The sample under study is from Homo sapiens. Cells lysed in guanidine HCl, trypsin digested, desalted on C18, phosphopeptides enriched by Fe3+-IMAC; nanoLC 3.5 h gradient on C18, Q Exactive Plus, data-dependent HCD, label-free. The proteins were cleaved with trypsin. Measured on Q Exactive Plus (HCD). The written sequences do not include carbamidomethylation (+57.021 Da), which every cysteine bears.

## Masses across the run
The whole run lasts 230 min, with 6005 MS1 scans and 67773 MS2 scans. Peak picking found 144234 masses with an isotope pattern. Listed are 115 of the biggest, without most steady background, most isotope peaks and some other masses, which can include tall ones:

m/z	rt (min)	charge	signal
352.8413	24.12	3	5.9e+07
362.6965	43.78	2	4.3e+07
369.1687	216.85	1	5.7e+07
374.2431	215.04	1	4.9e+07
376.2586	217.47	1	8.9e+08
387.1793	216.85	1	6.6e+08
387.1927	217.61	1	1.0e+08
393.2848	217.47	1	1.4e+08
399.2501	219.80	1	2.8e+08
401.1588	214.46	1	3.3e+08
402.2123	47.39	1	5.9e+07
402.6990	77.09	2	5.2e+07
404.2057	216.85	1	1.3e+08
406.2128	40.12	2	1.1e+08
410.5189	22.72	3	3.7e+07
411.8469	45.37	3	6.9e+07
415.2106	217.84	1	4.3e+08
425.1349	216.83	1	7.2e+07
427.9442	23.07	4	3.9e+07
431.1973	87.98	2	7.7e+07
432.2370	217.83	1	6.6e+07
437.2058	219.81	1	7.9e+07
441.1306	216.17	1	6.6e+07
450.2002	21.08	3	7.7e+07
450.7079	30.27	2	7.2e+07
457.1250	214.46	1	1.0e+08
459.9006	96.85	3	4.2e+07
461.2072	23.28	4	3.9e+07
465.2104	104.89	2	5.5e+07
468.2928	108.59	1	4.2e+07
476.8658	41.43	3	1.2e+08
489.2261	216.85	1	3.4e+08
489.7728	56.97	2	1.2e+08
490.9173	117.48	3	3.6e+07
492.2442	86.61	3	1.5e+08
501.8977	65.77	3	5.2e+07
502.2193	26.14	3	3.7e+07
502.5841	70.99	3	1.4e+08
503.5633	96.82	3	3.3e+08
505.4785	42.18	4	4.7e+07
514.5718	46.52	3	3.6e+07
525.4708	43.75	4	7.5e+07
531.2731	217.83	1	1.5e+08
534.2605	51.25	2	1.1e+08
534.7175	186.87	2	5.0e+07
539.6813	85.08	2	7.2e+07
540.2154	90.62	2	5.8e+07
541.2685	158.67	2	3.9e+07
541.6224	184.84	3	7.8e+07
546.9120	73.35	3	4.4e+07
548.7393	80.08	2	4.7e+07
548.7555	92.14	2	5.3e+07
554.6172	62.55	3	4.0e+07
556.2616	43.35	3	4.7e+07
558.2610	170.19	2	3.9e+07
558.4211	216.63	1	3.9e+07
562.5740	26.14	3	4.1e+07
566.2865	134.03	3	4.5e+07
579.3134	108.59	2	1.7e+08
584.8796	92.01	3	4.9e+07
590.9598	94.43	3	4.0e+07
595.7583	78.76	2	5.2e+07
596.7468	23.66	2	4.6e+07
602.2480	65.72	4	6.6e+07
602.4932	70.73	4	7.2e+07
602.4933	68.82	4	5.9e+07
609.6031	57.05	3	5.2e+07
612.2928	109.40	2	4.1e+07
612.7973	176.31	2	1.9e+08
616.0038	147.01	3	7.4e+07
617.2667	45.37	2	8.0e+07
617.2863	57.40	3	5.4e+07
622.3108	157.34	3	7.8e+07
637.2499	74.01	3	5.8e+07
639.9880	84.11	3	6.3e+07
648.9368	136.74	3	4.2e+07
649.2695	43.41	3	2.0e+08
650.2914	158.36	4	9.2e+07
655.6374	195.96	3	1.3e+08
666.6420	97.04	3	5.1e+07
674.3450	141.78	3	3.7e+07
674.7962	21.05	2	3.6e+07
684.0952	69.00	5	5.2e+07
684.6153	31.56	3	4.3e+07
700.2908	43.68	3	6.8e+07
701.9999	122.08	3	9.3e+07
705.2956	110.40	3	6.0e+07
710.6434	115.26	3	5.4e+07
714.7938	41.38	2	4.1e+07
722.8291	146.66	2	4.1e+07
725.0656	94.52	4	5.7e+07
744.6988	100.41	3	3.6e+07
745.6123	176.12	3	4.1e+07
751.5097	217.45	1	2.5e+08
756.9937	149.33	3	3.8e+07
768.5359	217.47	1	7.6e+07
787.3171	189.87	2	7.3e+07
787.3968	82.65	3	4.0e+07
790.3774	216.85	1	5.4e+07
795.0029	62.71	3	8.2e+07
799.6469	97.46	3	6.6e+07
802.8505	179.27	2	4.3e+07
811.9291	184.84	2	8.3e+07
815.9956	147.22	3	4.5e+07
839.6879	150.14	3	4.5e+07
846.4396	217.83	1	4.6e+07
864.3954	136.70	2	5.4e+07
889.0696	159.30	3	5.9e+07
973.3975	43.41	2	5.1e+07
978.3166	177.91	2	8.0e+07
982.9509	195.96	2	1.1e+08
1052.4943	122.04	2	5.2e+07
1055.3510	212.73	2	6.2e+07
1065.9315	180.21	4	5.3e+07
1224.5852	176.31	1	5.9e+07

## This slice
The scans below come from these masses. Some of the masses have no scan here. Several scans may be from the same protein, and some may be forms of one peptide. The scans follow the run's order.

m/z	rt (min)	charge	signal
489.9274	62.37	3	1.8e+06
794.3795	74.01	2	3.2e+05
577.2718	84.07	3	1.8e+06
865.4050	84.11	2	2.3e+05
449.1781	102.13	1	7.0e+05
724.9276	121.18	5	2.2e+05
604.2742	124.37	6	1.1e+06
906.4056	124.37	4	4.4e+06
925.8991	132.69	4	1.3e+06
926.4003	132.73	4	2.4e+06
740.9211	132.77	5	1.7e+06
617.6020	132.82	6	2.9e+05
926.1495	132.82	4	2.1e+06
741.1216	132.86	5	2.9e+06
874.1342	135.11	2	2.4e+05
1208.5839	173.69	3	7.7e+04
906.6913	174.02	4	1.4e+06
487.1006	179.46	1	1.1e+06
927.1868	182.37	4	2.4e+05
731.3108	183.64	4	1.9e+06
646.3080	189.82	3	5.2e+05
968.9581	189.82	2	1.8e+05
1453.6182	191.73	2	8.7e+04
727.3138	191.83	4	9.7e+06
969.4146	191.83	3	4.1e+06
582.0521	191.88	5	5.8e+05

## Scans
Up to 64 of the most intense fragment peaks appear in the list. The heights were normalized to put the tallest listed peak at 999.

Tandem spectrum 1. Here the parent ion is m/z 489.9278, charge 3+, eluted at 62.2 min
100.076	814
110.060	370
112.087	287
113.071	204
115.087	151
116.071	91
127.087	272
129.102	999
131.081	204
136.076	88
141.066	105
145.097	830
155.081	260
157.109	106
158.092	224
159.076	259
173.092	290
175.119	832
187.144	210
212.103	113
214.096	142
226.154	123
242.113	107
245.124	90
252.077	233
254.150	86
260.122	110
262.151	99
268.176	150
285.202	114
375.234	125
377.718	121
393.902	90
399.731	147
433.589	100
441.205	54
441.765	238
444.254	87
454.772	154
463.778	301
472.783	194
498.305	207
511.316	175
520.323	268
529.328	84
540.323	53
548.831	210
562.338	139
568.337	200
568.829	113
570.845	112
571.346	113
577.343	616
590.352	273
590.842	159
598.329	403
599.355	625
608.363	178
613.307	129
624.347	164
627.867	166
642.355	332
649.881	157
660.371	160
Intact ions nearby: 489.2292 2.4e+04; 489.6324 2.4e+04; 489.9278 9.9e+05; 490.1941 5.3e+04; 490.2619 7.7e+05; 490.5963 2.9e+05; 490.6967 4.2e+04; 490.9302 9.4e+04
Labelled peaks: y1 = 175.12, y2 = 262.15, y3 = 375.23, y6 = 660.37, y8^2 = 472.78, y9^2 = 529.33, b2 = 173.09, y1-H2O = 157.11, y1-NH3 = 158.09, y2-NH3 = 245.12, y4-H2O = 444.25, y6-H2O = 642.36, y7-H2O^2 = 399.73, y8-H2O^2 = 463.78, y9-H2O^2 = 520.32, y10-H3PO4^2 = 570.85, y11-H3PO4^2 = 599.36, y12-H3PO4^2 = 649.88, b2-H2O = 155.08, b3-H2O = 212.10, b9-H3PO4^2 = 454.77, a2 = 145.10, imm(R-NH3) = 112.09, y10-H3PO4^2 isotope = 571.35
Ranking:
#1 ATGT[Phospho]LKRPTSLSR, 70%
#2 ATGTLKRPT[Phospho]SLSR, 25%

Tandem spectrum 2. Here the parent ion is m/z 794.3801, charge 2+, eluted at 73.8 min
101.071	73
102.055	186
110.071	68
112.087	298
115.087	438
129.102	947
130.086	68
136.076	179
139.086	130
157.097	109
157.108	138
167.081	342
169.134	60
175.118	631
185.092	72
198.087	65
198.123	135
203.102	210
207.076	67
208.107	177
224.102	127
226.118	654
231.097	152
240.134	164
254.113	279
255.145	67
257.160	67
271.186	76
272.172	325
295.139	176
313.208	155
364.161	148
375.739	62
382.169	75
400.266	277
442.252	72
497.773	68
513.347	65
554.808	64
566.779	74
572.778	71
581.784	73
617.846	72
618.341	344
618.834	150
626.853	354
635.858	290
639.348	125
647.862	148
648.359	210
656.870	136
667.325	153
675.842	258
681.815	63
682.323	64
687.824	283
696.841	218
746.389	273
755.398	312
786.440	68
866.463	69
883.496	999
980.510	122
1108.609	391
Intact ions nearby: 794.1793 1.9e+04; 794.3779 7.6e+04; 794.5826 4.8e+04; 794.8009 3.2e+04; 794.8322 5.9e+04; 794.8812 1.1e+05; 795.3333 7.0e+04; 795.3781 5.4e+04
Labelled peaks: y3 = 400.27, y4 = 513.35, y7 = 786.44, y8 = 883.50, y8^2 = 442.25, y10 = 1108.61, y10^2 = 554.81, y1-H2O = 129.10, y1-NH3 = 130.09, y8-NH3 = 866.46, y9-NH3^2 = 497.77, b3-H2O = 198.09, b4-H2O = 295.14, b5-H3PO4 = 382.17, a2 = 101.07, imm(E) = 102.06, imm(R-NH3) = 112.09
Ranking:
#1 AGSPS[Phospho]PQPSGELPRK, 65%
#2 AGS[Phospho]PSPQPSGELPRK, 25%

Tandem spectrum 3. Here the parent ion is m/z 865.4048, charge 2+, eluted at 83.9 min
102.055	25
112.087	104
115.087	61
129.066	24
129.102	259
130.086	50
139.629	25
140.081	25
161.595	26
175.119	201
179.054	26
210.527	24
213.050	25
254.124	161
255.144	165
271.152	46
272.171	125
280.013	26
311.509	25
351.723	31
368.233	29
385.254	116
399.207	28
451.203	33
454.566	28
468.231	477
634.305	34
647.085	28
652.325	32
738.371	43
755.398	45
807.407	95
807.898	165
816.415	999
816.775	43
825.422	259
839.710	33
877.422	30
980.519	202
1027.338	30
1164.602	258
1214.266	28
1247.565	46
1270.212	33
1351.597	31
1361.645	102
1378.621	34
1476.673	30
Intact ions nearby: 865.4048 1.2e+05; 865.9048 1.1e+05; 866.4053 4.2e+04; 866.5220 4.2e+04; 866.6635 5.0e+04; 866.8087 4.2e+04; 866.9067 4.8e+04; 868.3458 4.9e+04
Labelled peaks: y1 = 175.12, y2 = 272.17, y3 = 385.25, y7 = 755.40, y9 = 980.52, y11 = 1164.60, b2 = 271.15, b4 = 399.21, y2-NH3 = 255.14, y3-NH3 = 368.23, y7-NH3 = 738.37, b2-NH3 = 254.12, b5-H3PO4 = 468.23, b7-H3PO4 = 652.33, b9-H3PO4 = 877.42, b13-H3PO4 = 1247.57, precursor-H3PO4^2 = 816.42, AG internal = 129.07, imm(E) = 102.06, imm(R-NH3) = 112.09
Ranking:
#1 NRAGS[Phospho]PSPQPSGELPR, 98%

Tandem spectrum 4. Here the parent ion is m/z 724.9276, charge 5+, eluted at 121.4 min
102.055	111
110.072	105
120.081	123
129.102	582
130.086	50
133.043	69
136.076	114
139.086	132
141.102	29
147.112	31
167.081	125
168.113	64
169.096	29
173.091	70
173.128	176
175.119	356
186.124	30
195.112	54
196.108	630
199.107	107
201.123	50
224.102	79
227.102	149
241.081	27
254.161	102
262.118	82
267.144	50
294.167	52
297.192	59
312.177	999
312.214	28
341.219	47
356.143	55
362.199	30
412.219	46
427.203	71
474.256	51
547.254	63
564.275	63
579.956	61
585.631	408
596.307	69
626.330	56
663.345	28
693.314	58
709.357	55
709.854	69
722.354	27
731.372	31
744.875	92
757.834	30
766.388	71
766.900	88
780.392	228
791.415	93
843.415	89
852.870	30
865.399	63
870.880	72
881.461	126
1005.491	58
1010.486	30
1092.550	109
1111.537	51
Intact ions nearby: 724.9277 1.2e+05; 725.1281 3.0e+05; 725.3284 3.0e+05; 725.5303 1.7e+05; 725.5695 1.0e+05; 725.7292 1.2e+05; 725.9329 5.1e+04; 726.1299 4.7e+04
Labelled peaks: y1 = 175.12, y2 = 312.18, y3 = 427.20, y5 = 626.33, y6^2 = 362.20, y8 = 881.46, y9 = 1010.49, y10 = 1111.54, y13^2 = 693.31, y14^2 = 757.83, y16^2 = 870.88, b5 = 564.28, b6 = 663.35, b8 = 865.40, b11^2 = 596.31, b13^2 = 709.36, b14^2 = 744.88, b15^2 = 780.39, y2-H2O = 294.17, b2-NH3 = 199.11, b5-NH3 = 547.25, b17-H3PO4^2 = 843.42, PA-CO internal = 141.10, PA internal = 169.10, PP internal = 195.11, PE internal = 227.10, RP internal = 254.16, FN internal = 262.12, PAK internal = 297.19, PEE internal = 356.14, PAKD internal = 412.22, imm(E) = 102.06, imm(H) = 110.07, imm(F) = 120.08, imm(C(cam)) = 133.04, b13^2 isotope = 709.85
Ranking:
#1 KSSFNVSDVARPEAAGS[Phospho]PPEEGGCTEGTPAKDHR, 99%

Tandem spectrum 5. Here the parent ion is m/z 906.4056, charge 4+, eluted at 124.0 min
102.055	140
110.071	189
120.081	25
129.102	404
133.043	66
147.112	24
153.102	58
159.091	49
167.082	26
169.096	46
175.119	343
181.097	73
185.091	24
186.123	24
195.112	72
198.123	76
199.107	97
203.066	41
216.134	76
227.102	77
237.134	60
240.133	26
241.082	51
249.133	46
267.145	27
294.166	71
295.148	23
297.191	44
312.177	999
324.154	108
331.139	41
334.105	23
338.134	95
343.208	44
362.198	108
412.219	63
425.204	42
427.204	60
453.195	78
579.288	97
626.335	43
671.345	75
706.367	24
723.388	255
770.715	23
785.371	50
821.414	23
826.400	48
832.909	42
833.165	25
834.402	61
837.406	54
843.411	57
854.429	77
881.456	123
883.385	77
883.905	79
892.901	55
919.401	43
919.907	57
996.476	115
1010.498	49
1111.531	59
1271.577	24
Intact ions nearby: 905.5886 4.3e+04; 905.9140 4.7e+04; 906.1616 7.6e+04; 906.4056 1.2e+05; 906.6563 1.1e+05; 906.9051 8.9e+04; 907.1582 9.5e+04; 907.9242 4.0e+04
Labelled peaks: y1 = 175.12, y2 = 312.18, y3 = 427.20, y5 = 626.34, y6 = 723.39, y6^2 = 362.20, y8 = 881.46, y9 = 1010.50, y17^2 = 919.40, b2 = 216.13, b11 = 1271.58, y2-H2O = 294.17, y2-NH3 = 295.15, y6-NH3 = 706.37, b2-H2O = 198.12, b2-NH3 = 199.11, b17-H3PO4^2 = 843.41, SP-H2O internal = 167.08, PA internal = 169.10, SP internal = 185.09, PP internal = 195.11, SD internal = 203.07, PE internal = 227.10, PAK internal = 297.19, PPE internal = 324.15, PAKD internal = 412.22, PPEE internal = 453.20, imm(E) = 102.06, imm(H) = 110.07, imm(F) = 120.08, imm(C(cam)) = 133.04, y17^2 isotope = 919.91
Ranking:
#1 KSS[Phospho]FNVSDVARPEAAGSPPEEGGCTEGTPAKDHR at M+2, 30%
#2 KSSFNVSDVARPEAAGS[Phospho]PPEEGGCTEGTPAKDHR at M+2, 30%
#3 KSSFNVS[Phospho]DVARPEAAGSPPEEGGCTEGTPAKDHR at M+2, 15%
#4 KSSFN[Deamidated]VS[Phospho]DVARPEAAGSPPEEGGCTEGTPAKDHR at M+1, 15%

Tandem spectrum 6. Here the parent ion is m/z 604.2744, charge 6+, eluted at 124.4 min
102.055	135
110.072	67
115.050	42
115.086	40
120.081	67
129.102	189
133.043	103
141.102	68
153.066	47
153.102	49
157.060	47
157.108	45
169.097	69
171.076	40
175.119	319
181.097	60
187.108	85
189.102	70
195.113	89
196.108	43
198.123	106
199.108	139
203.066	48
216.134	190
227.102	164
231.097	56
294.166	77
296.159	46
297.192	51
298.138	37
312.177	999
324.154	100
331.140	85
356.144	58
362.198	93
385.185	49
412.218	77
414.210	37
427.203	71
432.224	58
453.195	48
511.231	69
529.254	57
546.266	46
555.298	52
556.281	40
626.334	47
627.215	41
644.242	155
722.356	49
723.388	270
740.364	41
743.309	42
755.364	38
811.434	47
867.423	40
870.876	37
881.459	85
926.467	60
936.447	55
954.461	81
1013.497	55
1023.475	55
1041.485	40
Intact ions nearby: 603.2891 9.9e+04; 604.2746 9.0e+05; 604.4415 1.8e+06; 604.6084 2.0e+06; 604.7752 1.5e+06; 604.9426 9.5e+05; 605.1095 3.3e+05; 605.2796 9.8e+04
The same neutral mass as scan 4, at another charge, but 3 min later. A modification may sit on another residue here, which would move the fragments between the two sites. Shared peaks include that scan's y1, y2, y3, y5, y6^2, y8 and y16^2.
Labelled peaks: y1 = 175.12, y2 = 312.18, y3 = 427.20, y4 = 555.30, y5 = 626.33, y6 = 723.39, y6^2 = 362.20, y8 = 881.46, y10^2 = 556.28, y16^2 = 870.88, b2 = 216.13, b5 = 644.24, b6 = 743.31, y1-H2O = 157.11, y2-H2O = 294.17, b2-H2O = 198.12, b2-NH3 = 199.11, b4-H3PO4 = 432.22, b5-H3PO4 = 546.27, b5-NH3 = 627.22, GG internal = 115.05, PA-CO internal = 141.10, PA internal = 169.10, VS internal = 187.11, PP internal = 195.11, SD internal = 203.07, PE internal = 227.10, TE internal = 231.10, PAK internal = 297.19, PEA internal = 298.14, PPE internal = 324.15, PEE internal = 356.14, PAKD internal = 412.22, PPEE internal = 453.20, imm(E) = 102.06, imm(H) = 110.07, imm(F) = 120.08, imm(C(cam)) = 133.04
Ranking:
#1 KSS[Phospho]FNVSDVARPEAAGSPPEEGGCTEGTPAKDHR, 75%
#2 KS[Phospho]SFNVSDVARPEAAGSPPEEGGCTEGTPAKDHR, 15%

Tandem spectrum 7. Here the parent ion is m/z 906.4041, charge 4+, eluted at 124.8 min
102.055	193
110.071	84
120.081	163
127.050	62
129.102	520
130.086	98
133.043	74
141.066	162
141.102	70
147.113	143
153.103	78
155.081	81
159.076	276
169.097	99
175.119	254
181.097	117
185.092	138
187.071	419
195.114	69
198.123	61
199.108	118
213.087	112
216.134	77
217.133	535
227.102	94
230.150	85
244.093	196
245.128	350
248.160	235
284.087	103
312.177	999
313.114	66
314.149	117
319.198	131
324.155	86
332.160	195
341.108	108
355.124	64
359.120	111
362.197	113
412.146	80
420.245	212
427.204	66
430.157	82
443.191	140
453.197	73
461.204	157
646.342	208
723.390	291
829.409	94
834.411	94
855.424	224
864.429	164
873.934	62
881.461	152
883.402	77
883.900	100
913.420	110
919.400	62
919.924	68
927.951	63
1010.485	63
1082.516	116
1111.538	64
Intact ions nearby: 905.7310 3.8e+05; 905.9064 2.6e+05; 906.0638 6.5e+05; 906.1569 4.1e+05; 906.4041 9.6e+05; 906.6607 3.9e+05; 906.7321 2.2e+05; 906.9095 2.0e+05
Labelled peaks: y1 = 175.12, y2 = 312.18, y3 = 427.20, y6 = 723.39, y6^2 = 362.20, y8 = 881.46, y9 = 1010.49, y10 = 1111.54, y17^2 = 919.40, b2 = 216.13, y8-NH3 = 864.43, b2-H2O = 198.12, b2-NH3 = 199.11, b6-NH3^2 = 324.16, b17-H2O^2 = 883.90, EGG internal = 244.09, PPEE internal = 453.20, imm(E) = 102.06, imm(H) = 110.07, imm(F) = 120.08, imm(C(cam)) = 133.04
Ranking:
#1 KSSFN[Deamidated]VSDVARPEAAGS[Phospho]PPEEGGCTEGTPAKDHR at M+1, 55%
#2 KSS[Phospho]FNVSDVARPEAAGSPPEEGGCTEGTPAKDHR at M+2, 10%
#3 KSSFNVSDVARPEAAGS[Phospho]PPEEGGCTEGTPAKDHR at M+2, 10%
#4 KSSFNVS[Phospho]DVARPEAAGSPPEEGGCTEGTPAKDHR at M+2, 10%

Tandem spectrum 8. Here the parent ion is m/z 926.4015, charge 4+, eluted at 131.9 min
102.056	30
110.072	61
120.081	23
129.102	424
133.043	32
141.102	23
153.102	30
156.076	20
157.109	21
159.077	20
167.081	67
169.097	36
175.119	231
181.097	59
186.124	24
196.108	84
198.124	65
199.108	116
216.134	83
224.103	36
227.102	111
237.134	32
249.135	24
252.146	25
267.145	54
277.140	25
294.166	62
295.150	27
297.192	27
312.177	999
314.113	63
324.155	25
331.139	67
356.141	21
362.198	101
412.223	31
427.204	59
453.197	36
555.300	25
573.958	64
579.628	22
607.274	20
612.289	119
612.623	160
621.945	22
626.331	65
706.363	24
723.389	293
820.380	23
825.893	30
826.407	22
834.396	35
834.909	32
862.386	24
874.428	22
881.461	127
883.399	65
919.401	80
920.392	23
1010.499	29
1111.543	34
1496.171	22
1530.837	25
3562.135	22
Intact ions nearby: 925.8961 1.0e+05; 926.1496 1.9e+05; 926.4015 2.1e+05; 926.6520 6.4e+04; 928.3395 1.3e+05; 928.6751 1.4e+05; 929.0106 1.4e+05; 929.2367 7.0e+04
Labelled peaks: y1 = 175.12, y2 = 312.18, y3 = 427.20, y4 = 555.30, y5 = 626.33, y6 = 723.39, y6^2 = 362.20, y8 = 881.46, y9 = 1010.50, y10 = 1111.54, b2 = 216.13, b15^2 = 820.38, y1-H2O = 157.11, y2-H2O = 294.17, y2-NH3 = 295.15, y6-NH3 = 706.36, b2-H2O = 198.12, b2-NH3 = 199.11, b5-NH3^2 = 314.11, b17-H3PO4^2 = 883.40, PA-CO internal = 141.10, GT internal = 159.08, PA internal = 169.10, PE internal = 227.10, PAK internal = 297.19, PPE internal = 324.16, PPEE internal = 453.20, imm(E) = 102.06, imm(H) = 110.07, imm(F) = 120.08, imm(C(cam)) = 133.04
Ranking:
#1 KSS[Phospho]FNVSDVARPEAAGS[Phospho]PPEEGGCTEGTPAKDHR at M+2, 55%
#2 KSSFNVS[Phospho]DVARPEAAGS[Phospho]PPEEGGCTEGTPAKDHR at M+2, 30%
#3 something unlisted, 15%

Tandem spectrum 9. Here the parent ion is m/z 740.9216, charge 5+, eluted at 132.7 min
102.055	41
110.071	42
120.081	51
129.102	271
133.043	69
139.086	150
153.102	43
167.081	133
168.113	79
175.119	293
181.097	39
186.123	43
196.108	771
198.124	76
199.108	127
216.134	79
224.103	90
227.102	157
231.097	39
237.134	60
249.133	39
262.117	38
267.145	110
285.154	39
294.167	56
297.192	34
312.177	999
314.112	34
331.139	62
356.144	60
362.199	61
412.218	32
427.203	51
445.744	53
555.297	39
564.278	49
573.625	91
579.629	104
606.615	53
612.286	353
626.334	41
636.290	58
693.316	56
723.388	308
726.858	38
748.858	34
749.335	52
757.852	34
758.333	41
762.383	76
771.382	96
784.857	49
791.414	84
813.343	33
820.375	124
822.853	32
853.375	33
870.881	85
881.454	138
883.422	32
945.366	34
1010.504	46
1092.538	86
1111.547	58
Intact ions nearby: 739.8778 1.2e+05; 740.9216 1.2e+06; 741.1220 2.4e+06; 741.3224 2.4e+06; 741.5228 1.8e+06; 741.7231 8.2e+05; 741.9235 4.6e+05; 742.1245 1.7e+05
Against scan 4, the neutral mass is about 79.97 Da heavier. Shared peaks include scan 4's y3, y5, y6^2, y8, y9, y10, y13^2 and y16^2. Shifted by that mass, divided by the ion's charge: that scan's b8 to 945.37, b11^2 to 636.29, b13^2 to 749.34, b14^2 to 784.86, b15^2 to 820.38.
Labelled peaks: y1 = 175.12, y2 = 312.18, y3 = 427.20, y4 = 555.30, y5 = 626.33, y6 = 723.39, y6^2 = 362.20, y8 = 881.45, y9 = 1010.50, y10 = 1111.55, y13^2 = 693.32, y16^2 = 870.88, b2 = 216.13, b5 = 564.28, b8 = 945.37, b11^2 = 636.29, b13^2 = 749.34, b14^2 = 784.86, b15^2 = 820.38, y2-H2O = 294.17, y15-H2O^2 = 813.34, b2-H2O = 198.12, b2-NH3 = 199.11, b3-H2O = 285.15, b15-H3PO4^2 = 771.38, PE internal = 227.10, TE internal = 231.10, FN internal = 262.12, PAK internal = 297.19, PEE internal = 356.14, PAKD internal = 412.22, imm(E) = 102.06, imm(H) = 110.07, imm(F) = 120.08, imm(C(cam)) = 133.04
Ranking:
#1 KSSFNVS[Phospho]DVARPEAAGS[Phospho]PPEEGGCTEGTPAKDHR, 85%
#2 KSS[Phospho]FNVSDVARPEAAGS[Phospho]PPEEGGCTEGTPAKDHR, 10%

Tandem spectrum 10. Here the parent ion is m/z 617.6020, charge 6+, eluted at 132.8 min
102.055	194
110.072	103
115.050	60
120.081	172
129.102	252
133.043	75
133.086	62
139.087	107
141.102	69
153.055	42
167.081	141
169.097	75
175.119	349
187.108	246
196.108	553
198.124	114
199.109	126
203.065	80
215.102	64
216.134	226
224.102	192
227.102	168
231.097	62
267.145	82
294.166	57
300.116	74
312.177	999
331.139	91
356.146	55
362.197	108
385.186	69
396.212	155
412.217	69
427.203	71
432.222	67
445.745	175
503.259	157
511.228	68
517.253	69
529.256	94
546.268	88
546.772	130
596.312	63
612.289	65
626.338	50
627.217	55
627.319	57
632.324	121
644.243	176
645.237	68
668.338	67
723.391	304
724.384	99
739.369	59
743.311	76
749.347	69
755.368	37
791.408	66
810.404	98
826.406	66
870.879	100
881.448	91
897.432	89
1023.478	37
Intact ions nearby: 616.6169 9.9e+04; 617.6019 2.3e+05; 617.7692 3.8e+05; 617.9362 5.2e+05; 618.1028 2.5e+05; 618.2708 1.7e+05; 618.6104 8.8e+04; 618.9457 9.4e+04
Same neutral mass as scan 9, at another charge and at about the same time. A modification may sit on another residue here, which would move the fragments between the two sites. Recurring here: that scan's y1, y2, y3, y5, y6, y6^2, y8 and y16^2.
Labelled peaks: y1 = 175.12, y2 = 312.18, y3 = 427.20, y5 = 626.34, y6 = 723.39, y6^2 = 362.20, y8 = 881.45, y16^2 = 870.88, b2 = 216.13, b5 = 644.24, b6 = 743.31, b13^2 = 749.35, y2-H2O = 294.17, b2-H2O = 198.12, b2-NH3 = 199.11, b4-H3PO4 = 432.22, b5-H3PO4 = 546.27, b5-NH3 = 627.22, GG internal = 115.05, PA-CO internal = 141.10, PA internal = 169.10, VS internal = 187.11, SD internal = 203.07, DV internal = 215.10, PE internal = 227.10, TE internal = 231.10, PEE internal = 356.15, PAKD internal = 412.22, imm(E) = 102.06, imm(H) = 110.07, imm(F) = 120.08, imm(C(cam)) = 133.04
Ranking:
#1 KSS[Phospho]FNVSDVARPEAAGS[Phospho]PPEEGGCTEGTPAKDHR, 65%
#2 KS[Phospho]SFNVSDVARPEAAGS[Phospho]PPEEGGCTEGTPAKDHR, 10%
#3 KSS[Phospho]FNVS[Phospho]DVARPEAAGSPPEEGGCTEGTPAKDHR, 10%
#4 something unlisted, 15%

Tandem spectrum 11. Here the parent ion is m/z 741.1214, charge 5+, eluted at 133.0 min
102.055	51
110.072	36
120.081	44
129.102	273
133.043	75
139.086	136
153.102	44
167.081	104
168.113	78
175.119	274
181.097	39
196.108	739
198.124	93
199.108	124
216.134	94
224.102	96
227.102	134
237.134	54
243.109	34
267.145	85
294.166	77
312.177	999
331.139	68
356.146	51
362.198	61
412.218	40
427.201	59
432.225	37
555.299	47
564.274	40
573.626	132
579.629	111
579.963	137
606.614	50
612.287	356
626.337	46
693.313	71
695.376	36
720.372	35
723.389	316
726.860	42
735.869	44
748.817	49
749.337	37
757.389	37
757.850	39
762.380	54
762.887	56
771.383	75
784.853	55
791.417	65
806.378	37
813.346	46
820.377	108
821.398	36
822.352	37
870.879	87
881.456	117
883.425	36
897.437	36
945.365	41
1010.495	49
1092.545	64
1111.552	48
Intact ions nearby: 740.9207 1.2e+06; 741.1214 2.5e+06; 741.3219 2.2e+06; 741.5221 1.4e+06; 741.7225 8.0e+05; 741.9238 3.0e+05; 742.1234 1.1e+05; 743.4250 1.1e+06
Labelled peaks: y1 = 175.12, y2 = 312.18, y3 = 427.20, y4 = 555.30, y5 = 626.34, y6 = 723.39, y6^2 = 362.20, y8 = 881.46, y9 = 1010.50, y10 = 1111.55, y13^2 = 693.31, y15^2 = 822.35, y16^2 = 870.88, b2 = 216.13, b5 = 564.27, b8 = 945.37, b13^2 = 749.34, b14^2 = 784.85, b15^2 = 820.38, y2-H2O = 294.17, y15-H2O^2 = 813.35, b2-H2O = 198.12, b2-NH3 = 199.11, b4-H2O = 432.23, b14-H3PO4^2 = 735.87, b15-H3PO4^2 = 771.38, PE internal = 227.10, PEE internal = 356.15, PAKD internal = 412.22, imm(E) = 102.06, imm(H) = 110.07, imm(F) = 120.08, imm(C(cam)) = 133.04
Ranking:
#1 KSSFNVS[Phospho]DVARPEAAGS[Phospho]PPEEGGCTEGTPAKDHR at M+1, 80%
#2 KSS[Phospho]FNVSDVARPEAAGS[Phospho]PPEEGGCTEGTPAKDHR at M+1, 15%

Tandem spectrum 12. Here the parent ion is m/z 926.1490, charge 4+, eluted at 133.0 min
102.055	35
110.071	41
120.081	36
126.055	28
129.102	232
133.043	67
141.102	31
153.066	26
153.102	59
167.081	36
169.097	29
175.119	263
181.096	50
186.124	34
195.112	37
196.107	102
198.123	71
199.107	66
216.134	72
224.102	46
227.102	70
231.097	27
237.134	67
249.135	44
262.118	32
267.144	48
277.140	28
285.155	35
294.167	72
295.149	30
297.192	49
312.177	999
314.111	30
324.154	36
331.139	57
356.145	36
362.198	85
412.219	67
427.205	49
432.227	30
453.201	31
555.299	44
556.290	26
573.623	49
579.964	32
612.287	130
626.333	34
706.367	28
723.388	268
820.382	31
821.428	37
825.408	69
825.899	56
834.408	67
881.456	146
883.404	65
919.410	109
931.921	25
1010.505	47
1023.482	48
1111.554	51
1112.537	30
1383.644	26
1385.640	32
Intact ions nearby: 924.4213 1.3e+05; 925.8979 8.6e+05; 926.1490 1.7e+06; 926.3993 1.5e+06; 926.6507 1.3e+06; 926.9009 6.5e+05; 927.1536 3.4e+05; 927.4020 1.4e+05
Labelled peaks: y1 = 175.12, y2 = 312.18, y3 = 427.21, y4 = 555.30, y5 = 626.33, y6 = 723.39, y6^2 = 362.20, y8 = 881.46, y9 = 1010.51, y10 = 1111.55, y17^2 = 919.41, b2 = 216.13, b15^2 = 820.38, y2-H2O = 294.17, y2-NH3 = 295.15, y6-NH3 = 706.37, b2-H2O = 198.12, b2-NH3 = 199.11, b3-H3PO4 = 285.16, b4-H3PO4 = 432.23, b5-NH3^2 = 314.11, b17-H3PO4^2 = 883.40, b18-H3PO4^2 = 931.92, PA-CO internal = 141.10, PA internal = 169.10, PP internal = 195.11, PE internal = 227.10, TE internal = 231.10, FN internal = 262.12, PAK internal = 297.19, PPE internal = 324.15, PEE internal = 356.15, PAKD internal = 412.22, imm(E) = 102.06, imm(H) = 110.07, imm(F) = 120.08, imm(C(cam)) = 133.04
Ranking:
#1 KSS[Phospho]FNVSDVARPEAAGS[Phospho]PPEEGGCTEGTPAKDHR at M+1, 55%
#2 KSSFNVS[Phospho]DVARPEAAGS[Phospho]PPEEGGCTEGTPAKDHR at M+1, 25%
#3 KS[Phospho]SFNVSDVARPEAAGS[Phospho]PPEEGGCTEGTPAKDHR at M+1, 5%
#4 something unlisted, 15%

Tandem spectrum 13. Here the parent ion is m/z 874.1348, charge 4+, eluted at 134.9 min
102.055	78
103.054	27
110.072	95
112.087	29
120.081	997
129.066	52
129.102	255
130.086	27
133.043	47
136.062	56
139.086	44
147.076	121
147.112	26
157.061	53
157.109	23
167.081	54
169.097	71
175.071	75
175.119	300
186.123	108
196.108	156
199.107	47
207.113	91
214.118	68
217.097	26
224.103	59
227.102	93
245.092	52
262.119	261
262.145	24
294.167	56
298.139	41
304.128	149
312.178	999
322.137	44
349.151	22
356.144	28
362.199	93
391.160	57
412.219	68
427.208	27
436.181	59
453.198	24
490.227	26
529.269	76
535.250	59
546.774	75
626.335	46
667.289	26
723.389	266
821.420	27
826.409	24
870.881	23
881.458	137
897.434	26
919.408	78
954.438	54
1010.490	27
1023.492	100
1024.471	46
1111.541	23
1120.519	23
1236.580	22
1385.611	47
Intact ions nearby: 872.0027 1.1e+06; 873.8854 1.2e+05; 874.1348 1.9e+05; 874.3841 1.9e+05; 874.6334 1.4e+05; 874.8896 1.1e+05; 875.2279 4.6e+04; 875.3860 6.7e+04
Labelled peaks: y1 = 175.12, y2 = 312.18, y3 = 427.21, y5 = 626.34, y6 = 723.39, y6^2 = 362.20, y8 = 881.46, y9 = 1010.49, y10 = 1111.54, y13 = 1385.61, y16^2 = 870.88, y17^2 = 919.41, b2 = 175.07, b3 = 322.14, b4 = 436.18, b5 = 535.25, y1-H2O = 157.11, y2-H2O = 294.17, b2-H2O = 157.06, b3-H2O = 304.13, a2 = 147.08, AG internal = 129.07, PA internal = 169.10, NV-CO internal = 186.12, TP internal = 199.11, NV internal = 214.12, PE internal = 227.10, FN internal = 262.12, PEA internal = 298.14, SFN internal = 349.15, PEE internal = 356.14, PAKD internal = 412.22, PPEE internal = 453.20, imm(E) = 102.06, imm(H) = 110.07, imm(R-NH3) = 112.09, imm(F) = 120.08, imm(C(cam)) = 133.04
Ranking:
#1 SSFNVSDVARPEAAGS[Phospho]PPEEGGCTEGTPAKDHR at M+1, 70%
#2 SSFNVS[Phospho]DVARPEAAGSPPEEGGCTEGTPAKDHR at M+1, 20%

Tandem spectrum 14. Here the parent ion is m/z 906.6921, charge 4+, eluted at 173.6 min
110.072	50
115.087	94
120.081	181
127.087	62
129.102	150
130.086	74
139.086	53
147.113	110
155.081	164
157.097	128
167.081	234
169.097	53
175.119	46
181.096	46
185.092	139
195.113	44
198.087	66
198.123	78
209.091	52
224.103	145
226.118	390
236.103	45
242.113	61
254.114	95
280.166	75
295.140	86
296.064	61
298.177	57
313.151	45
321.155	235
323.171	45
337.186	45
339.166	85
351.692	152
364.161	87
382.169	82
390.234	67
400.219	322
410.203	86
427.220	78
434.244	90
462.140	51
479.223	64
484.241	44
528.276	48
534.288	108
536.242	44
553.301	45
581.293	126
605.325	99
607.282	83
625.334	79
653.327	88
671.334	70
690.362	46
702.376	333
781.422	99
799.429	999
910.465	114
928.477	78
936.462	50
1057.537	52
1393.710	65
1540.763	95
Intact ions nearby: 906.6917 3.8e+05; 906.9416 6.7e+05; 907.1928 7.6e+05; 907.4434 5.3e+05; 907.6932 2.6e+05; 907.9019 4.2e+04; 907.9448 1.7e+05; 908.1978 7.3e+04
Labelled peaks: y1 = 147.11, y4 = 390.23, y6 = 534.29, y7 = 605.33, y8 = 702.38, y8^2 = 351.69, y9 = 799.43, y9^2 = 400.22, y10 = 928.48, y15^2 = 690.36, b3 = 296.06, y1-H2O = 129.10, y1-NH3 = 130.09, y9-H2O = 781.42, y10-H2O = 910.47, b3-H3PO4 = 198.09, b4-H3PO4 = 295.14, b5-H3PO4 = 382.17, b5-H2O = 462.14, b6-H3PO4 = 479.22, b7-H3PO4 = 607.28, PG-CO internal = 127.09, PG internal = 155.08, GV internal = 157.10, PS-H2O internal = 167.08, PA internal = 169.10, PS internal = 185.09, PP internal = 195.11, PQ-CO internal = 198.12, PSG-H2O internal = 224.10, PQ internal = 226.12, PSG internal = 242.11, PSL-H2O internal = 280.17, PSL internal = 298.18, SPQ internal = 313.15, PQP internal = 323.17, PGPS internal = 339.17, PSPQ internal = 410.20, PSLE internal = 427.22, PSGEL internal = 484.24, PSGELP internal = 581.29, imm(F) = 120.08
Ranking:
#1 AGS[Phospho]PSPQPSGELPRKDGADAVFPGPSLEPPAGSSGVK, 80%
#2 AGSPS[Phospho]PQPSGELPRKDGADAVFPGPSLEPPAGSSGVK, 10%

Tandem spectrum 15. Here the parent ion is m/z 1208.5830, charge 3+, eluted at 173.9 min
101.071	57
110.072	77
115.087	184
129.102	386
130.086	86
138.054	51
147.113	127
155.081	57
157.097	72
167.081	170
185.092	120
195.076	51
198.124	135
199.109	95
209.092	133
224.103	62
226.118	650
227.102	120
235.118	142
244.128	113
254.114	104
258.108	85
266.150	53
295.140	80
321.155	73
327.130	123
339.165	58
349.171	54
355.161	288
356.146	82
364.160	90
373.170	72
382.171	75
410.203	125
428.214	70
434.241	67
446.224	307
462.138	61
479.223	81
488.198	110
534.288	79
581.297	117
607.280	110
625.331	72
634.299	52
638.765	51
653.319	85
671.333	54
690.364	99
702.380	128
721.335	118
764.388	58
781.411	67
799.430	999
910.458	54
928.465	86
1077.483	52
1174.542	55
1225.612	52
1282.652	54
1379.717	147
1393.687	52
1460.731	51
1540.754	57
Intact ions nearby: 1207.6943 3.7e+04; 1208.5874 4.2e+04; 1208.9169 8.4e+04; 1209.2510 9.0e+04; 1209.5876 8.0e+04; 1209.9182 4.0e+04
Labelled peaks: y1 = 147.11, y6 = 534.29, y8 = 702.38, y9 = 799.43, y10 = 928.47, y14 = 1282.65, y15 = 1379.72, y15^2 = 690.36, b14^2 = 721.34, y1-H2O = 129.10, y1-NH3 = 130.09, y9-H2O = 781.41, y10-H2O = 910.46, b4-H3PO4 = 295.14, b5-H3PO4 = 382.17, b5-H2O = 462.14, b6-H3PO4 = 479.22, b7-H3PO4 = 607.28, a2 = 101.07, PAG internal = 226.12, SGV internal = 244.13, ADA internal = 258.11, PPA internal = 266.15, PGPS internal = 339.17, PSPQ internal = 410.20, PSGELP internal = 581.30
Ranking:
#1 AGS[Phospho]PSPQPSGELPRKDGADAVFPGPSLEPPAGSSGVK, 50%
#2 AGSPS[Phospho]PQPSGELPRKDGADAVFPGPSLEPPAGSSGVK, 40%

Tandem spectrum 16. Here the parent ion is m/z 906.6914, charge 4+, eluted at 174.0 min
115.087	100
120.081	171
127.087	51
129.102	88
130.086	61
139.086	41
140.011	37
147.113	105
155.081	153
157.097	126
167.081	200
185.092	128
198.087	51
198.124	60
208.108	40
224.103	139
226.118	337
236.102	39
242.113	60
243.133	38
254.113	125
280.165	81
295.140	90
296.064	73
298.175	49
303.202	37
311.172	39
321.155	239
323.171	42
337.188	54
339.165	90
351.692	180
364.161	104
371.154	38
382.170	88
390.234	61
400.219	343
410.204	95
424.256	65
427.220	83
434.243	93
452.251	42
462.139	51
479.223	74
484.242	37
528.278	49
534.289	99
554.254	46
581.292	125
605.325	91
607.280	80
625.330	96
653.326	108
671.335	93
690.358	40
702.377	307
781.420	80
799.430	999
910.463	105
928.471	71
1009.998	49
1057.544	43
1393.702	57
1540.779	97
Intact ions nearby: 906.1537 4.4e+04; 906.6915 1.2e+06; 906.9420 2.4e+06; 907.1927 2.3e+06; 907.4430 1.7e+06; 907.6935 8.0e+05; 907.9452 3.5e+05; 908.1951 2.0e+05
Labelled peaks: y1 = 147.11, y3 = 303.20, y4 = 390.23, y6 = 534.29, y7 = 605.33, y8 = 702.38, y8^2 = 351.69, y9 = 799.43, y9^2 = 400.22, y10 = 928.47, y15^2 = 690.36, b3 = 296.06, y1-H2O = 129.10, y1-NH3 = 130.09, y9-H2O = 781.42, y10-H2O = 910.46, b3-H3PO4 = 198.09, b4-H3PO4 = 295.14, b5-H3PO4 = 382.17, b5-H2O = 462.14, b6-H3PO4 = 479.22, b7-H3PO4 = 607.28, PG-CO internal = 127.09, PG internal = 155.08, GV internal = 157.10, PS-H2O internal = 167.08, PS internal = 185.09, PQ-CO internal = 198.12, PSG-H2O internal = 224.10, PQ internal = 226.12, PSG internal = 242.11, EL internal = 243.13, PSL-H2O internal = 280.17, PSL internal = 298.18, PQP internal = 323.17, PGPS internal = 339.17, PSGE internal = 371.15, PSPQ internal = 410.20, PSLE internal = 427.22, PGPSL internal = 452.25, PSGEL internal = 484.24, PSGELP internal = 581.29, imm(F) = 120.08
Ranking:
#1 AGS[Phospho]PSPQPSGELPRKDGADAVFPGPSLEPPAGSSGVK, 85%
#2 something unlisted, 15%

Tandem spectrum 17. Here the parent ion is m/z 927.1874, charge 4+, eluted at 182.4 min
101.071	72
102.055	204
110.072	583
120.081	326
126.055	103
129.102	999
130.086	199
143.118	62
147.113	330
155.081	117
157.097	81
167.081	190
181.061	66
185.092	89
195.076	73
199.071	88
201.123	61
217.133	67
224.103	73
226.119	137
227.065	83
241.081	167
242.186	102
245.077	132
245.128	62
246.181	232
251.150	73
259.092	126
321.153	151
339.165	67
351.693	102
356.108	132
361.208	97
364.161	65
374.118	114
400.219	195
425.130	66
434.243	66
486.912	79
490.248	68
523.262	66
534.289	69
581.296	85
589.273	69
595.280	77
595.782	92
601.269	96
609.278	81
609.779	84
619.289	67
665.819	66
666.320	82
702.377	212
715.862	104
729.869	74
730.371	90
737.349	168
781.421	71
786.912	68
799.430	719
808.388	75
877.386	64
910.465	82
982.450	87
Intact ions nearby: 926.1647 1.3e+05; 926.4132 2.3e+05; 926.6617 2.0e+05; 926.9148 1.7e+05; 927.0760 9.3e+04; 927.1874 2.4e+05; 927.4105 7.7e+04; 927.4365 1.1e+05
Labelled peaks: y1 = 147.11, y2 = 246.18, y6 = 534.29, y8 = 702.38, y8^2 = 351.69, y9 = 799.43, y9^2 = 400.22, y1-H2O = 129.10, y1-NH3 = 130.09, y9-H2O = 781.42, y10-H2O = 910.47, a2 = 101.07, PAG internal = 226.12, PGPS internal = 339.17, PSGELP internal = 581.30, imm(E) = 102.06, imm(F) = 120.08
Ranking:
#1 AGS[Phospho]PS[Phospho]PQPSGELPRKDGADAVFPGPSLEPPAGSSGVK at M+2, 30%
#2 AGSPS[Phospho]PQPS[Phospho]GELPRKDGADAVFPGPSLEPPAGSSGVK at M+2, 15%
#3 AGS[Phospho]PSPQPS[Phospho]GELPRKDGADAVFPGPSLEPPAGSSGVK at M+2, 5%
#4 AGSPS[Phospho]PQPSGELPRKDGADAVFPGPS[Phospho]LEPPAGSSGVK at M+2, 5%
#5 something unlisted, 45%

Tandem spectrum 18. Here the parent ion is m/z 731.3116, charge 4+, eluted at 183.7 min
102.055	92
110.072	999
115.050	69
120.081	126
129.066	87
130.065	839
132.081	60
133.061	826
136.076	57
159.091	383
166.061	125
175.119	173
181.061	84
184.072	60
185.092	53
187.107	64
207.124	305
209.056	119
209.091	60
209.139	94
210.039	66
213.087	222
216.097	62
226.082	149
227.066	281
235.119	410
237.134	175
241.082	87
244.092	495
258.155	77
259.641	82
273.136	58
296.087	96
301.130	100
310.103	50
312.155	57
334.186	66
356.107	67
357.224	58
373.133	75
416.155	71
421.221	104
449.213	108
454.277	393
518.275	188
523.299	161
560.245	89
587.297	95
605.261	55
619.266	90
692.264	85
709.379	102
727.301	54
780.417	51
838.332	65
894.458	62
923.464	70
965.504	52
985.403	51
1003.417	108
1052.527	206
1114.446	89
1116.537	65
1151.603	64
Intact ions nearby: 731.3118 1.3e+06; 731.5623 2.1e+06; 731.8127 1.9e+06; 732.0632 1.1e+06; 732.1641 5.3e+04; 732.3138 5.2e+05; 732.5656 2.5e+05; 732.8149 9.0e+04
Labelled peaks: y1 = 175.12, y3 = 421.22, y4 = 518.28, y4^2 = 259.64, b2 = 244.09, b3 = 373.13, y2-CH4SO = 258.16, y3-CH4SO = 357.22, y4-CH4SO = 454.28, y5-H3PO4 = 587.30, b2-H2O = 226.08, b2-NH3 = 227.07, b3-NH3 = 356.11, a2 = 216.10, PDV internal = 312.16, PHV internal = 334.19, HYD internal = 416.16, PDVH internal = 449.21, PDVHYD internal = 727.30, imm(E) = 102.06, imm(H) = 110.07, imm(F) = 120.08, imm(Y) = 136.08, imm(W) = 159.09
Ranking:
#1 DQEPDVHYDFEPHVSANAWS[Phospho]PVM[Oxidation]R, 75%
#2 DQEPDVHYDFEPHVS[Phospho]ANAWSPVM[Oxidation]R, 10%
#3 something unlisted, 15%

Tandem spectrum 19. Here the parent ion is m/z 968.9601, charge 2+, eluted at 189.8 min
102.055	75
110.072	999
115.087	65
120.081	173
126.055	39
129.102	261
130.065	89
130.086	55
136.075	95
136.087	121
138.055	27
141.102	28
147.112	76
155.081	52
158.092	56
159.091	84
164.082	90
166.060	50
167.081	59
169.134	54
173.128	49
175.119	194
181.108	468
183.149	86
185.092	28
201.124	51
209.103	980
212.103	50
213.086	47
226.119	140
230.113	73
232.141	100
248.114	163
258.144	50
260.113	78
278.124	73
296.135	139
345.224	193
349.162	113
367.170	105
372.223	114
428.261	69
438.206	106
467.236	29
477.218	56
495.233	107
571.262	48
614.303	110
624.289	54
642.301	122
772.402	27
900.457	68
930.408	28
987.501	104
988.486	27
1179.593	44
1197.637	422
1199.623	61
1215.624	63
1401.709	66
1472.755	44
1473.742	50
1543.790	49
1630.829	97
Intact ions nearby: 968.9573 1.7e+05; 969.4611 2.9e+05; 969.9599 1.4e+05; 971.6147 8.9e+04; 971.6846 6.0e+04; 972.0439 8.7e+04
Labelled peaks: y1 = 175.12, y2 = 232.14, y3 = 345.22, b2 = 209.10, b3 = 296.14, b4 = 367.17, b5 = 438.21, b6 = 495.23, b7 = 642.30, y1-NH3 = 158.09, y4-H3PO4 = 428.26, y7-H3PO4 = 772.40, y10-H3PO4 = 987.50, y12-H3PO4 = 1197.64, y15-H3PO4 = 1472.76, y16-H3PO4 = 1543.79, y17-H3PO4 = 1630.83, b3-H2O = 278.12, b4-H2O = 349.16, b6-H2O = 477.22, b7-H2O = 624.29, a2 = 181.11, a6 = 467.24, a7 = 614.30, LS-CO internal = 173.13, LS internal = 201.12, ASA-H2O internal = 212.10, ASA internal = 230.11, LSG internal = 258.14, imm(H) = 110.07, imm(F) = 120.08, imm(W) = 159.09
Ranking:
#1 HASAAGFPLSGAASWT[Phospho]LGR, 70%
#2 HASAAGFPLSGAAS[Phospho]WTLGR, 20%

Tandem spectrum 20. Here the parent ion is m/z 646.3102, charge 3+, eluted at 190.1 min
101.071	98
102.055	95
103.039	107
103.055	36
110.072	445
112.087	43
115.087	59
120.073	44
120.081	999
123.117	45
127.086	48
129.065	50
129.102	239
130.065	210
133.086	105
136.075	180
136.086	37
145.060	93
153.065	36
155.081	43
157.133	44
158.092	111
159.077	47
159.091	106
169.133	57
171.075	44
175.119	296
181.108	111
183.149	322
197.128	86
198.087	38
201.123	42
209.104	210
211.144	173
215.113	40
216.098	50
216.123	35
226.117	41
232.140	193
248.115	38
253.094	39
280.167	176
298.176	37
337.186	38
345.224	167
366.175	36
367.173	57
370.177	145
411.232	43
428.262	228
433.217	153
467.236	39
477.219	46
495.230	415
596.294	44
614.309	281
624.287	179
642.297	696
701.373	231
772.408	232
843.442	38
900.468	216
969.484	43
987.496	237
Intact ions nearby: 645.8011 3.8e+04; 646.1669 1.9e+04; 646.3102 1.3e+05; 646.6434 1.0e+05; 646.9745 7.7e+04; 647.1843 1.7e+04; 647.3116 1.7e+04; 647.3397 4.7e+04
Labelled peaks: y1 = 175.12, y2 = 232.14, y3 = 345.22, b2 = 209.10, b4 = 367.17, b6 = 495.23, b7 = 642.30, b8^2 = 370.18, y1-NH3 = 158.09, y2-NH3 = 215.11, y4-H3PO4 = 428.26, y6-H3PO4 = 701.37, y7-H3PO4 = 772.41, y8-H3PO4 = 843.44, y9-H3PO4 = 900.47, y10-H3PO4 = 987.50, b6-H2O = 477.22, b7-H2O = 624.29, a2 = 181.11, a6 = 467.24, AG-CO internal = 101.07, AG internal = 129.07, SG internal = 145.06, AS internal = 159.08, PL-CO internal = 183.15, SGA-H2O internal = 198.09, LS internal = 201.12, PL internal = 211.14, SGA internal = 216.10, PLS-H2O internal = 280.17, PLS internal = 298.18, imm(H) = 110.07, imm(R-NH3) = 112.09, imm(F) = 120.08, imm(W) = 159.09
Ranking:
#1 HASAAGFPLSGAASWT[Phospho]LGR, 60%
#2 HASAAGFPLSGAAS[Phospho]WTLGR, 40%

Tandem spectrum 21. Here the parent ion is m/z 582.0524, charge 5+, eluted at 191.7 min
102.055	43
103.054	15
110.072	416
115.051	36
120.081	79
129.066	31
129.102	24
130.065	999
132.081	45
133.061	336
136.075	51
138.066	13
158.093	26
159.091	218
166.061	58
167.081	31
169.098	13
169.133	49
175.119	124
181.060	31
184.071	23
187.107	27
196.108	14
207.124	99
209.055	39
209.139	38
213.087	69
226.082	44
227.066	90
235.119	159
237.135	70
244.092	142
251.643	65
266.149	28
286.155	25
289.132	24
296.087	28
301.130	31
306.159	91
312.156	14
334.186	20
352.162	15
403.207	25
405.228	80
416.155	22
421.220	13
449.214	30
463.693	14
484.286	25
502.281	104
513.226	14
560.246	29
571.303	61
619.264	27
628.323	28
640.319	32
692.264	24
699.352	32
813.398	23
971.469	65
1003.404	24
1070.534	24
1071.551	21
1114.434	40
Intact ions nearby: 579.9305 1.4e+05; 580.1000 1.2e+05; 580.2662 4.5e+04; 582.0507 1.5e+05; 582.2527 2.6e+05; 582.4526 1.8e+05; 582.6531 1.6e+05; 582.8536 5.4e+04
Labelled peaks: y1 = 175.12, y2 = 306.16, y3 = 405.23, y4 = 502.28, y4^2 = 251.64, b2 = 244.09, y1-NH3 = 158.09, y2-NH3 = 289.13, y5-H3PO4 = 571.30, y5-H3PO4^2 = 286.16, b2-H2O = 226.08, b2-NH3 = 227.07, PDV internal = 312.16, PHV internal = 334.19, DVH internal = 352.16, HYD internal = 416.16, PHVS internal = 421.22, PDVH internal = 449.21, imm(E) = 102.06, imm(H) = 110.07, imm(F) = 120.08, imm(Y) = 136.08, imm(W) = 159.09
Ranking:
#1 DQEPDVHYDFEPHVSANAWS[Phospho]PVMR, 90%

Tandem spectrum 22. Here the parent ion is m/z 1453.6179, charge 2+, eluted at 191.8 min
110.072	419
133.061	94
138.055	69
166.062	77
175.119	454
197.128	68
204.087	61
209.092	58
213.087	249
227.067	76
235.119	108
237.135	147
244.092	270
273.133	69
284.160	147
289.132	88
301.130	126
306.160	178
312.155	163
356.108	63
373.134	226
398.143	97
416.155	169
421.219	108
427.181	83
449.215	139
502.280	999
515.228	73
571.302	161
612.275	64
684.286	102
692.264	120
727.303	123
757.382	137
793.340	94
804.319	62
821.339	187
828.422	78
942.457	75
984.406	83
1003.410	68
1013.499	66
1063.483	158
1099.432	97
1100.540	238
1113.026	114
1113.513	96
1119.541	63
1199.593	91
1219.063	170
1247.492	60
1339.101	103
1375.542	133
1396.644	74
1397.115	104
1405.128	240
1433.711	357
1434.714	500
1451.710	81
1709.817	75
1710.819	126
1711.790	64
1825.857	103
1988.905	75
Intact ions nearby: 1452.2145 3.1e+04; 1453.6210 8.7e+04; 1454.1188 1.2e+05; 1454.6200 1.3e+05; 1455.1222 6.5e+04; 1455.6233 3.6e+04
The same neutral mass as scan 21, in a different charge state and at about the same time. The peaks in common include scan 21's b2, y1, y2 and y4.
Labelled peaks: y1 = 175.12, y2 = 306.16, y4 = 502.28, b2 = 244.09, b3 = 373.13, b6 = 684.29, b7 = 821.34, b8 = 984.41, b9 = 1099.43, b11 = 1375.54, y2-NH3 = 289.13, y5-H3PO4 = 571.30, y6-H3PO4 = 757.38, y7-H3PO4 = 828.42, y8-H3PO4 = 942.46, y9-H3PO4 = 1013.50, y10-H3PO4 = 1100.54, y11-H3PO4 = 1199.59, y13-H3PO4 = 1433.71, y15-H3PO4 = 1709.82, b2-NH3 = 227.07, b3-NH3 = 356.11, b7-NH3 = 804.32, PV internal = 197.13, PD internal = 213.09, PH internal = 235.12, VH internal = 237.14, HY-CO internal = 273.13, HY internal = 301.13, PDV internal = 312.16, HYD internal = 416.16, PHVS internal = 421.22, PDVH internal = 449.22, DVHY internal = 515.23, PDVHY internal = 612.28, PDVHYD internal = 727.30, imm(H) = 110.07, y13-H3PO4 isotope = 1434.71, y15-H3PO4 isotope = 1710.82
Ranking:
#1 DQEPDVHYDFEPHVSANAWS[Phospho]PVMR, 99%

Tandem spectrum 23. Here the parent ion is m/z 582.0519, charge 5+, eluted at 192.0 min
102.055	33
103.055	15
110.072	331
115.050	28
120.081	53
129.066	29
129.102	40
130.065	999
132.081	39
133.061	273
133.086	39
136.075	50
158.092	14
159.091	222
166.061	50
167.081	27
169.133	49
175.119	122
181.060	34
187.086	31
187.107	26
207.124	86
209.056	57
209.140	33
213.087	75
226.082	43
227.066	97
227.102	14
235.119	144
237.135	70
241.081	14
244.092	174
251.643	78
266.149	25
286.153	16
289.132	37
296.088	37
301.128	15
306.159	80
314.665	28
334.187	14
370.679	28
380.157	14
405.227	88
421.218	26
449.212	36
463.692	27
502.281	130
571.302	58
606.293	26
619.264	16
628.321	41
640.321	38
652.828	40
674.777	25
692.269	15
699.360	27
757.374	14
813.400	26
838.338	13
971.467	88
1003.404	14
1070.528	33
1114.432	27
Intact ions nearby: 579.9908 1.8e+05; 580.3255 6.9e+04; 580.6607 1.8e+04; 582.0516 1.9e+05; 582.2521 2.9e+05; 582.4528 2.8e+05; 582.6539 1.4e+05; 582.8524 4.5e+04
Same neutral mass as scan 22, at another charge and at about the same time. Shared peaks include that scan's b2, y1, y2 and y4.
Labelled peaks: y1 = 175.12, y2 = 306.16, y3 = 405.23, y4 = 502.28, y4^2 = 251.64, b2 = 244.09, y1-NH3 = 158.09, y2-NH3 = 289.13, y5-H3PO4 = 571.30, y5-H3PO4^2 = 286.15, y6-H3PO4 = 757.37, y6-NH3 = 838.34, b2-H2O = 226.08, b2-NH3 = 227.07, PHV internal = 334.19, PHVS internal = 421.22, PDVH internal = 449.21, imm(E) = 102.06, imm(H) = 110.07, imm(F) = 120.08, imm(Y) = 136.08, imm(W) = 159.09
Ranking:
#1 DQEPDVHYDFEPHVSANAWS[Phospho]PVMR, 90%

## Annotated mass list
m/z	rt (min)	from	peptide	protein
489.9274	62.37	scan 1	ATGT[Phospho]LKRPTSLSR (site uncertain)	ARHGAP45
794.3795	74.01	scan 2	AGSPS[Phospho]PQPSGELPRK (site uncertain)	ARHGAP45
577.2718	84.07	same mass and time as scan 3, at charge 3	NRAGS[Phospho]PSPQPSGELPR	ARHGAP45
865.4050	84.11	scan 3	NRAGS[Phospho]PSPQPSGELPR	ARHGAP45
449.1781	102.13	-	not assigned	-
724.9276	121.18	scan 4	KSSFNVSDVARPEAAGS[Phospho]PPEEGGCTEGTPAKDHR	ARHGAP45
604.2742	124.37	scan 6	KSS[Phospho]FNVSDVARPEAAGSPPEEGGCTEGTPAKDHR (site uncertain)	ARHGAP45
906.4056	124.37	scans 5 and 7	KSSFN[Deamidated]VSDVARPEAAGS[Phospho]PPEEGGCTEGTPAKDHR at M+1 (modification uncertain)	ARHGAP45
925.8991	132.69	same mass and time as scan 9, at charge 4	KSSFNVS[Phospho]DVARPEAAGS[Phospho]PPEEGGCTEGTPAKDHR (site uncertain)	ARHGAP45
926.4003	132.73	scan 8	KSS[Phospho]FNVSDVARPEAAGS[Phospho]PPEEGGCTEGTPAKDHR at M+2 (site uncertain)	ARHGAP45
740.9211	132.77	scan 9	KSSFNVS[Phospho]DVARPEAAGS[Phospho]PPEEGGCTEGTPAKDHR (site uncertain)	ARHGAP45
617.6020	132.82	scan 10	KSS[Phospho]FNVSDVARPEAAGS[Phospho]PPEEGGCTEGTPAKDHR (site uncertain)	ARHGAP45
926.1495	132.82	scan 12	KSS[Phospho]FNVSDVARPEAAGS[Phospho]PPEEGGCTEGTPAKDHR at M+1 (site uncertain)	ARHGAP45
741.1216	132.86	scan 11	KSSFNVS[Phospho]DVARPEAAGS[Phospho]PPEEGGCTEGTPAKDHR at M+1 (site uncertain)	ARHGAP45
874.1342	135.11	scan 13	SSFNVSDVARPEAAGS[Phospho]PPEEGGCTEGTPAKDHR at M+1 (site uncertain)	ARHGAP45
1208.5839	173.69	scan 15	AGS[Phospho]PSPQPSGELPRKDGADAVFPGPSLEPPAGSSGVK (site uncertain)	ARHGAP45
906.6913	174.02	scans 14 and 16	AGS[Phospho]PSPQPSGELPRKDGADAVFPGPSLEPPAGSSGVK	ARHGAP45
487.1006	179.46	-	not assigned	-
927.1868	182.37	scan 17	AGS[Phospho]PS[Phospho]PQPSGELPRKDGADAVFPGPSLEPPAGSSGVK at M+2 (only a guess)	ARHGAP45, if the peptide is right
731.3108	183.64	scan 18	DQEPDVHYDFEPHVSANAWS[Phospho]PVM[Oxidation]R (site uncertain)	ARHGAP45
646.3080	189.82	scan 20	HASAAGFPLSGAASWT[Phospho]LGR (site uncertain)	ARHGAP45
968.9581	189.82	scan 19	HASAAGFPLSGAASWT[Phospho]LGR (site uncertain)	ARHGAP45
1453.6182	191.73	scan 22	DQEPDVHYDFEPHVSANAWS[Phospho]PVMR	ARHGAP45
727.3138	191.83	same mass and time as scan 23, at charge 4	DQEPDVHYDFEPHVSANAWS[Phospho]PVMR	ARHGAP45
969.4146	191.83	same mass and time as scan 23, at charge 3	DQEPDVHYDFEPHVSANAWS[Phospho]PVMR	ARHGAP45
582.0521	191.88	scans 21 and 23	DQEPDVHYDFEPHVSANAWS[Phospho]PVMR	ARHGAP45

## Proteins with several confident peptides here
- Scans 1, 2, 3, 4, 5, 6, 7, 8, 9, 10, 11, 12, 13, 14, 15, 16, 18, 19, 20, 21, 22 and 23: 8 peptides of Rho GTPase-activating protein 45 (ARHGAP45, Q92619). These scans cover residues 19-89, 550-573 and 576-609 of its 1136 residues. Scan 17 may belong here too.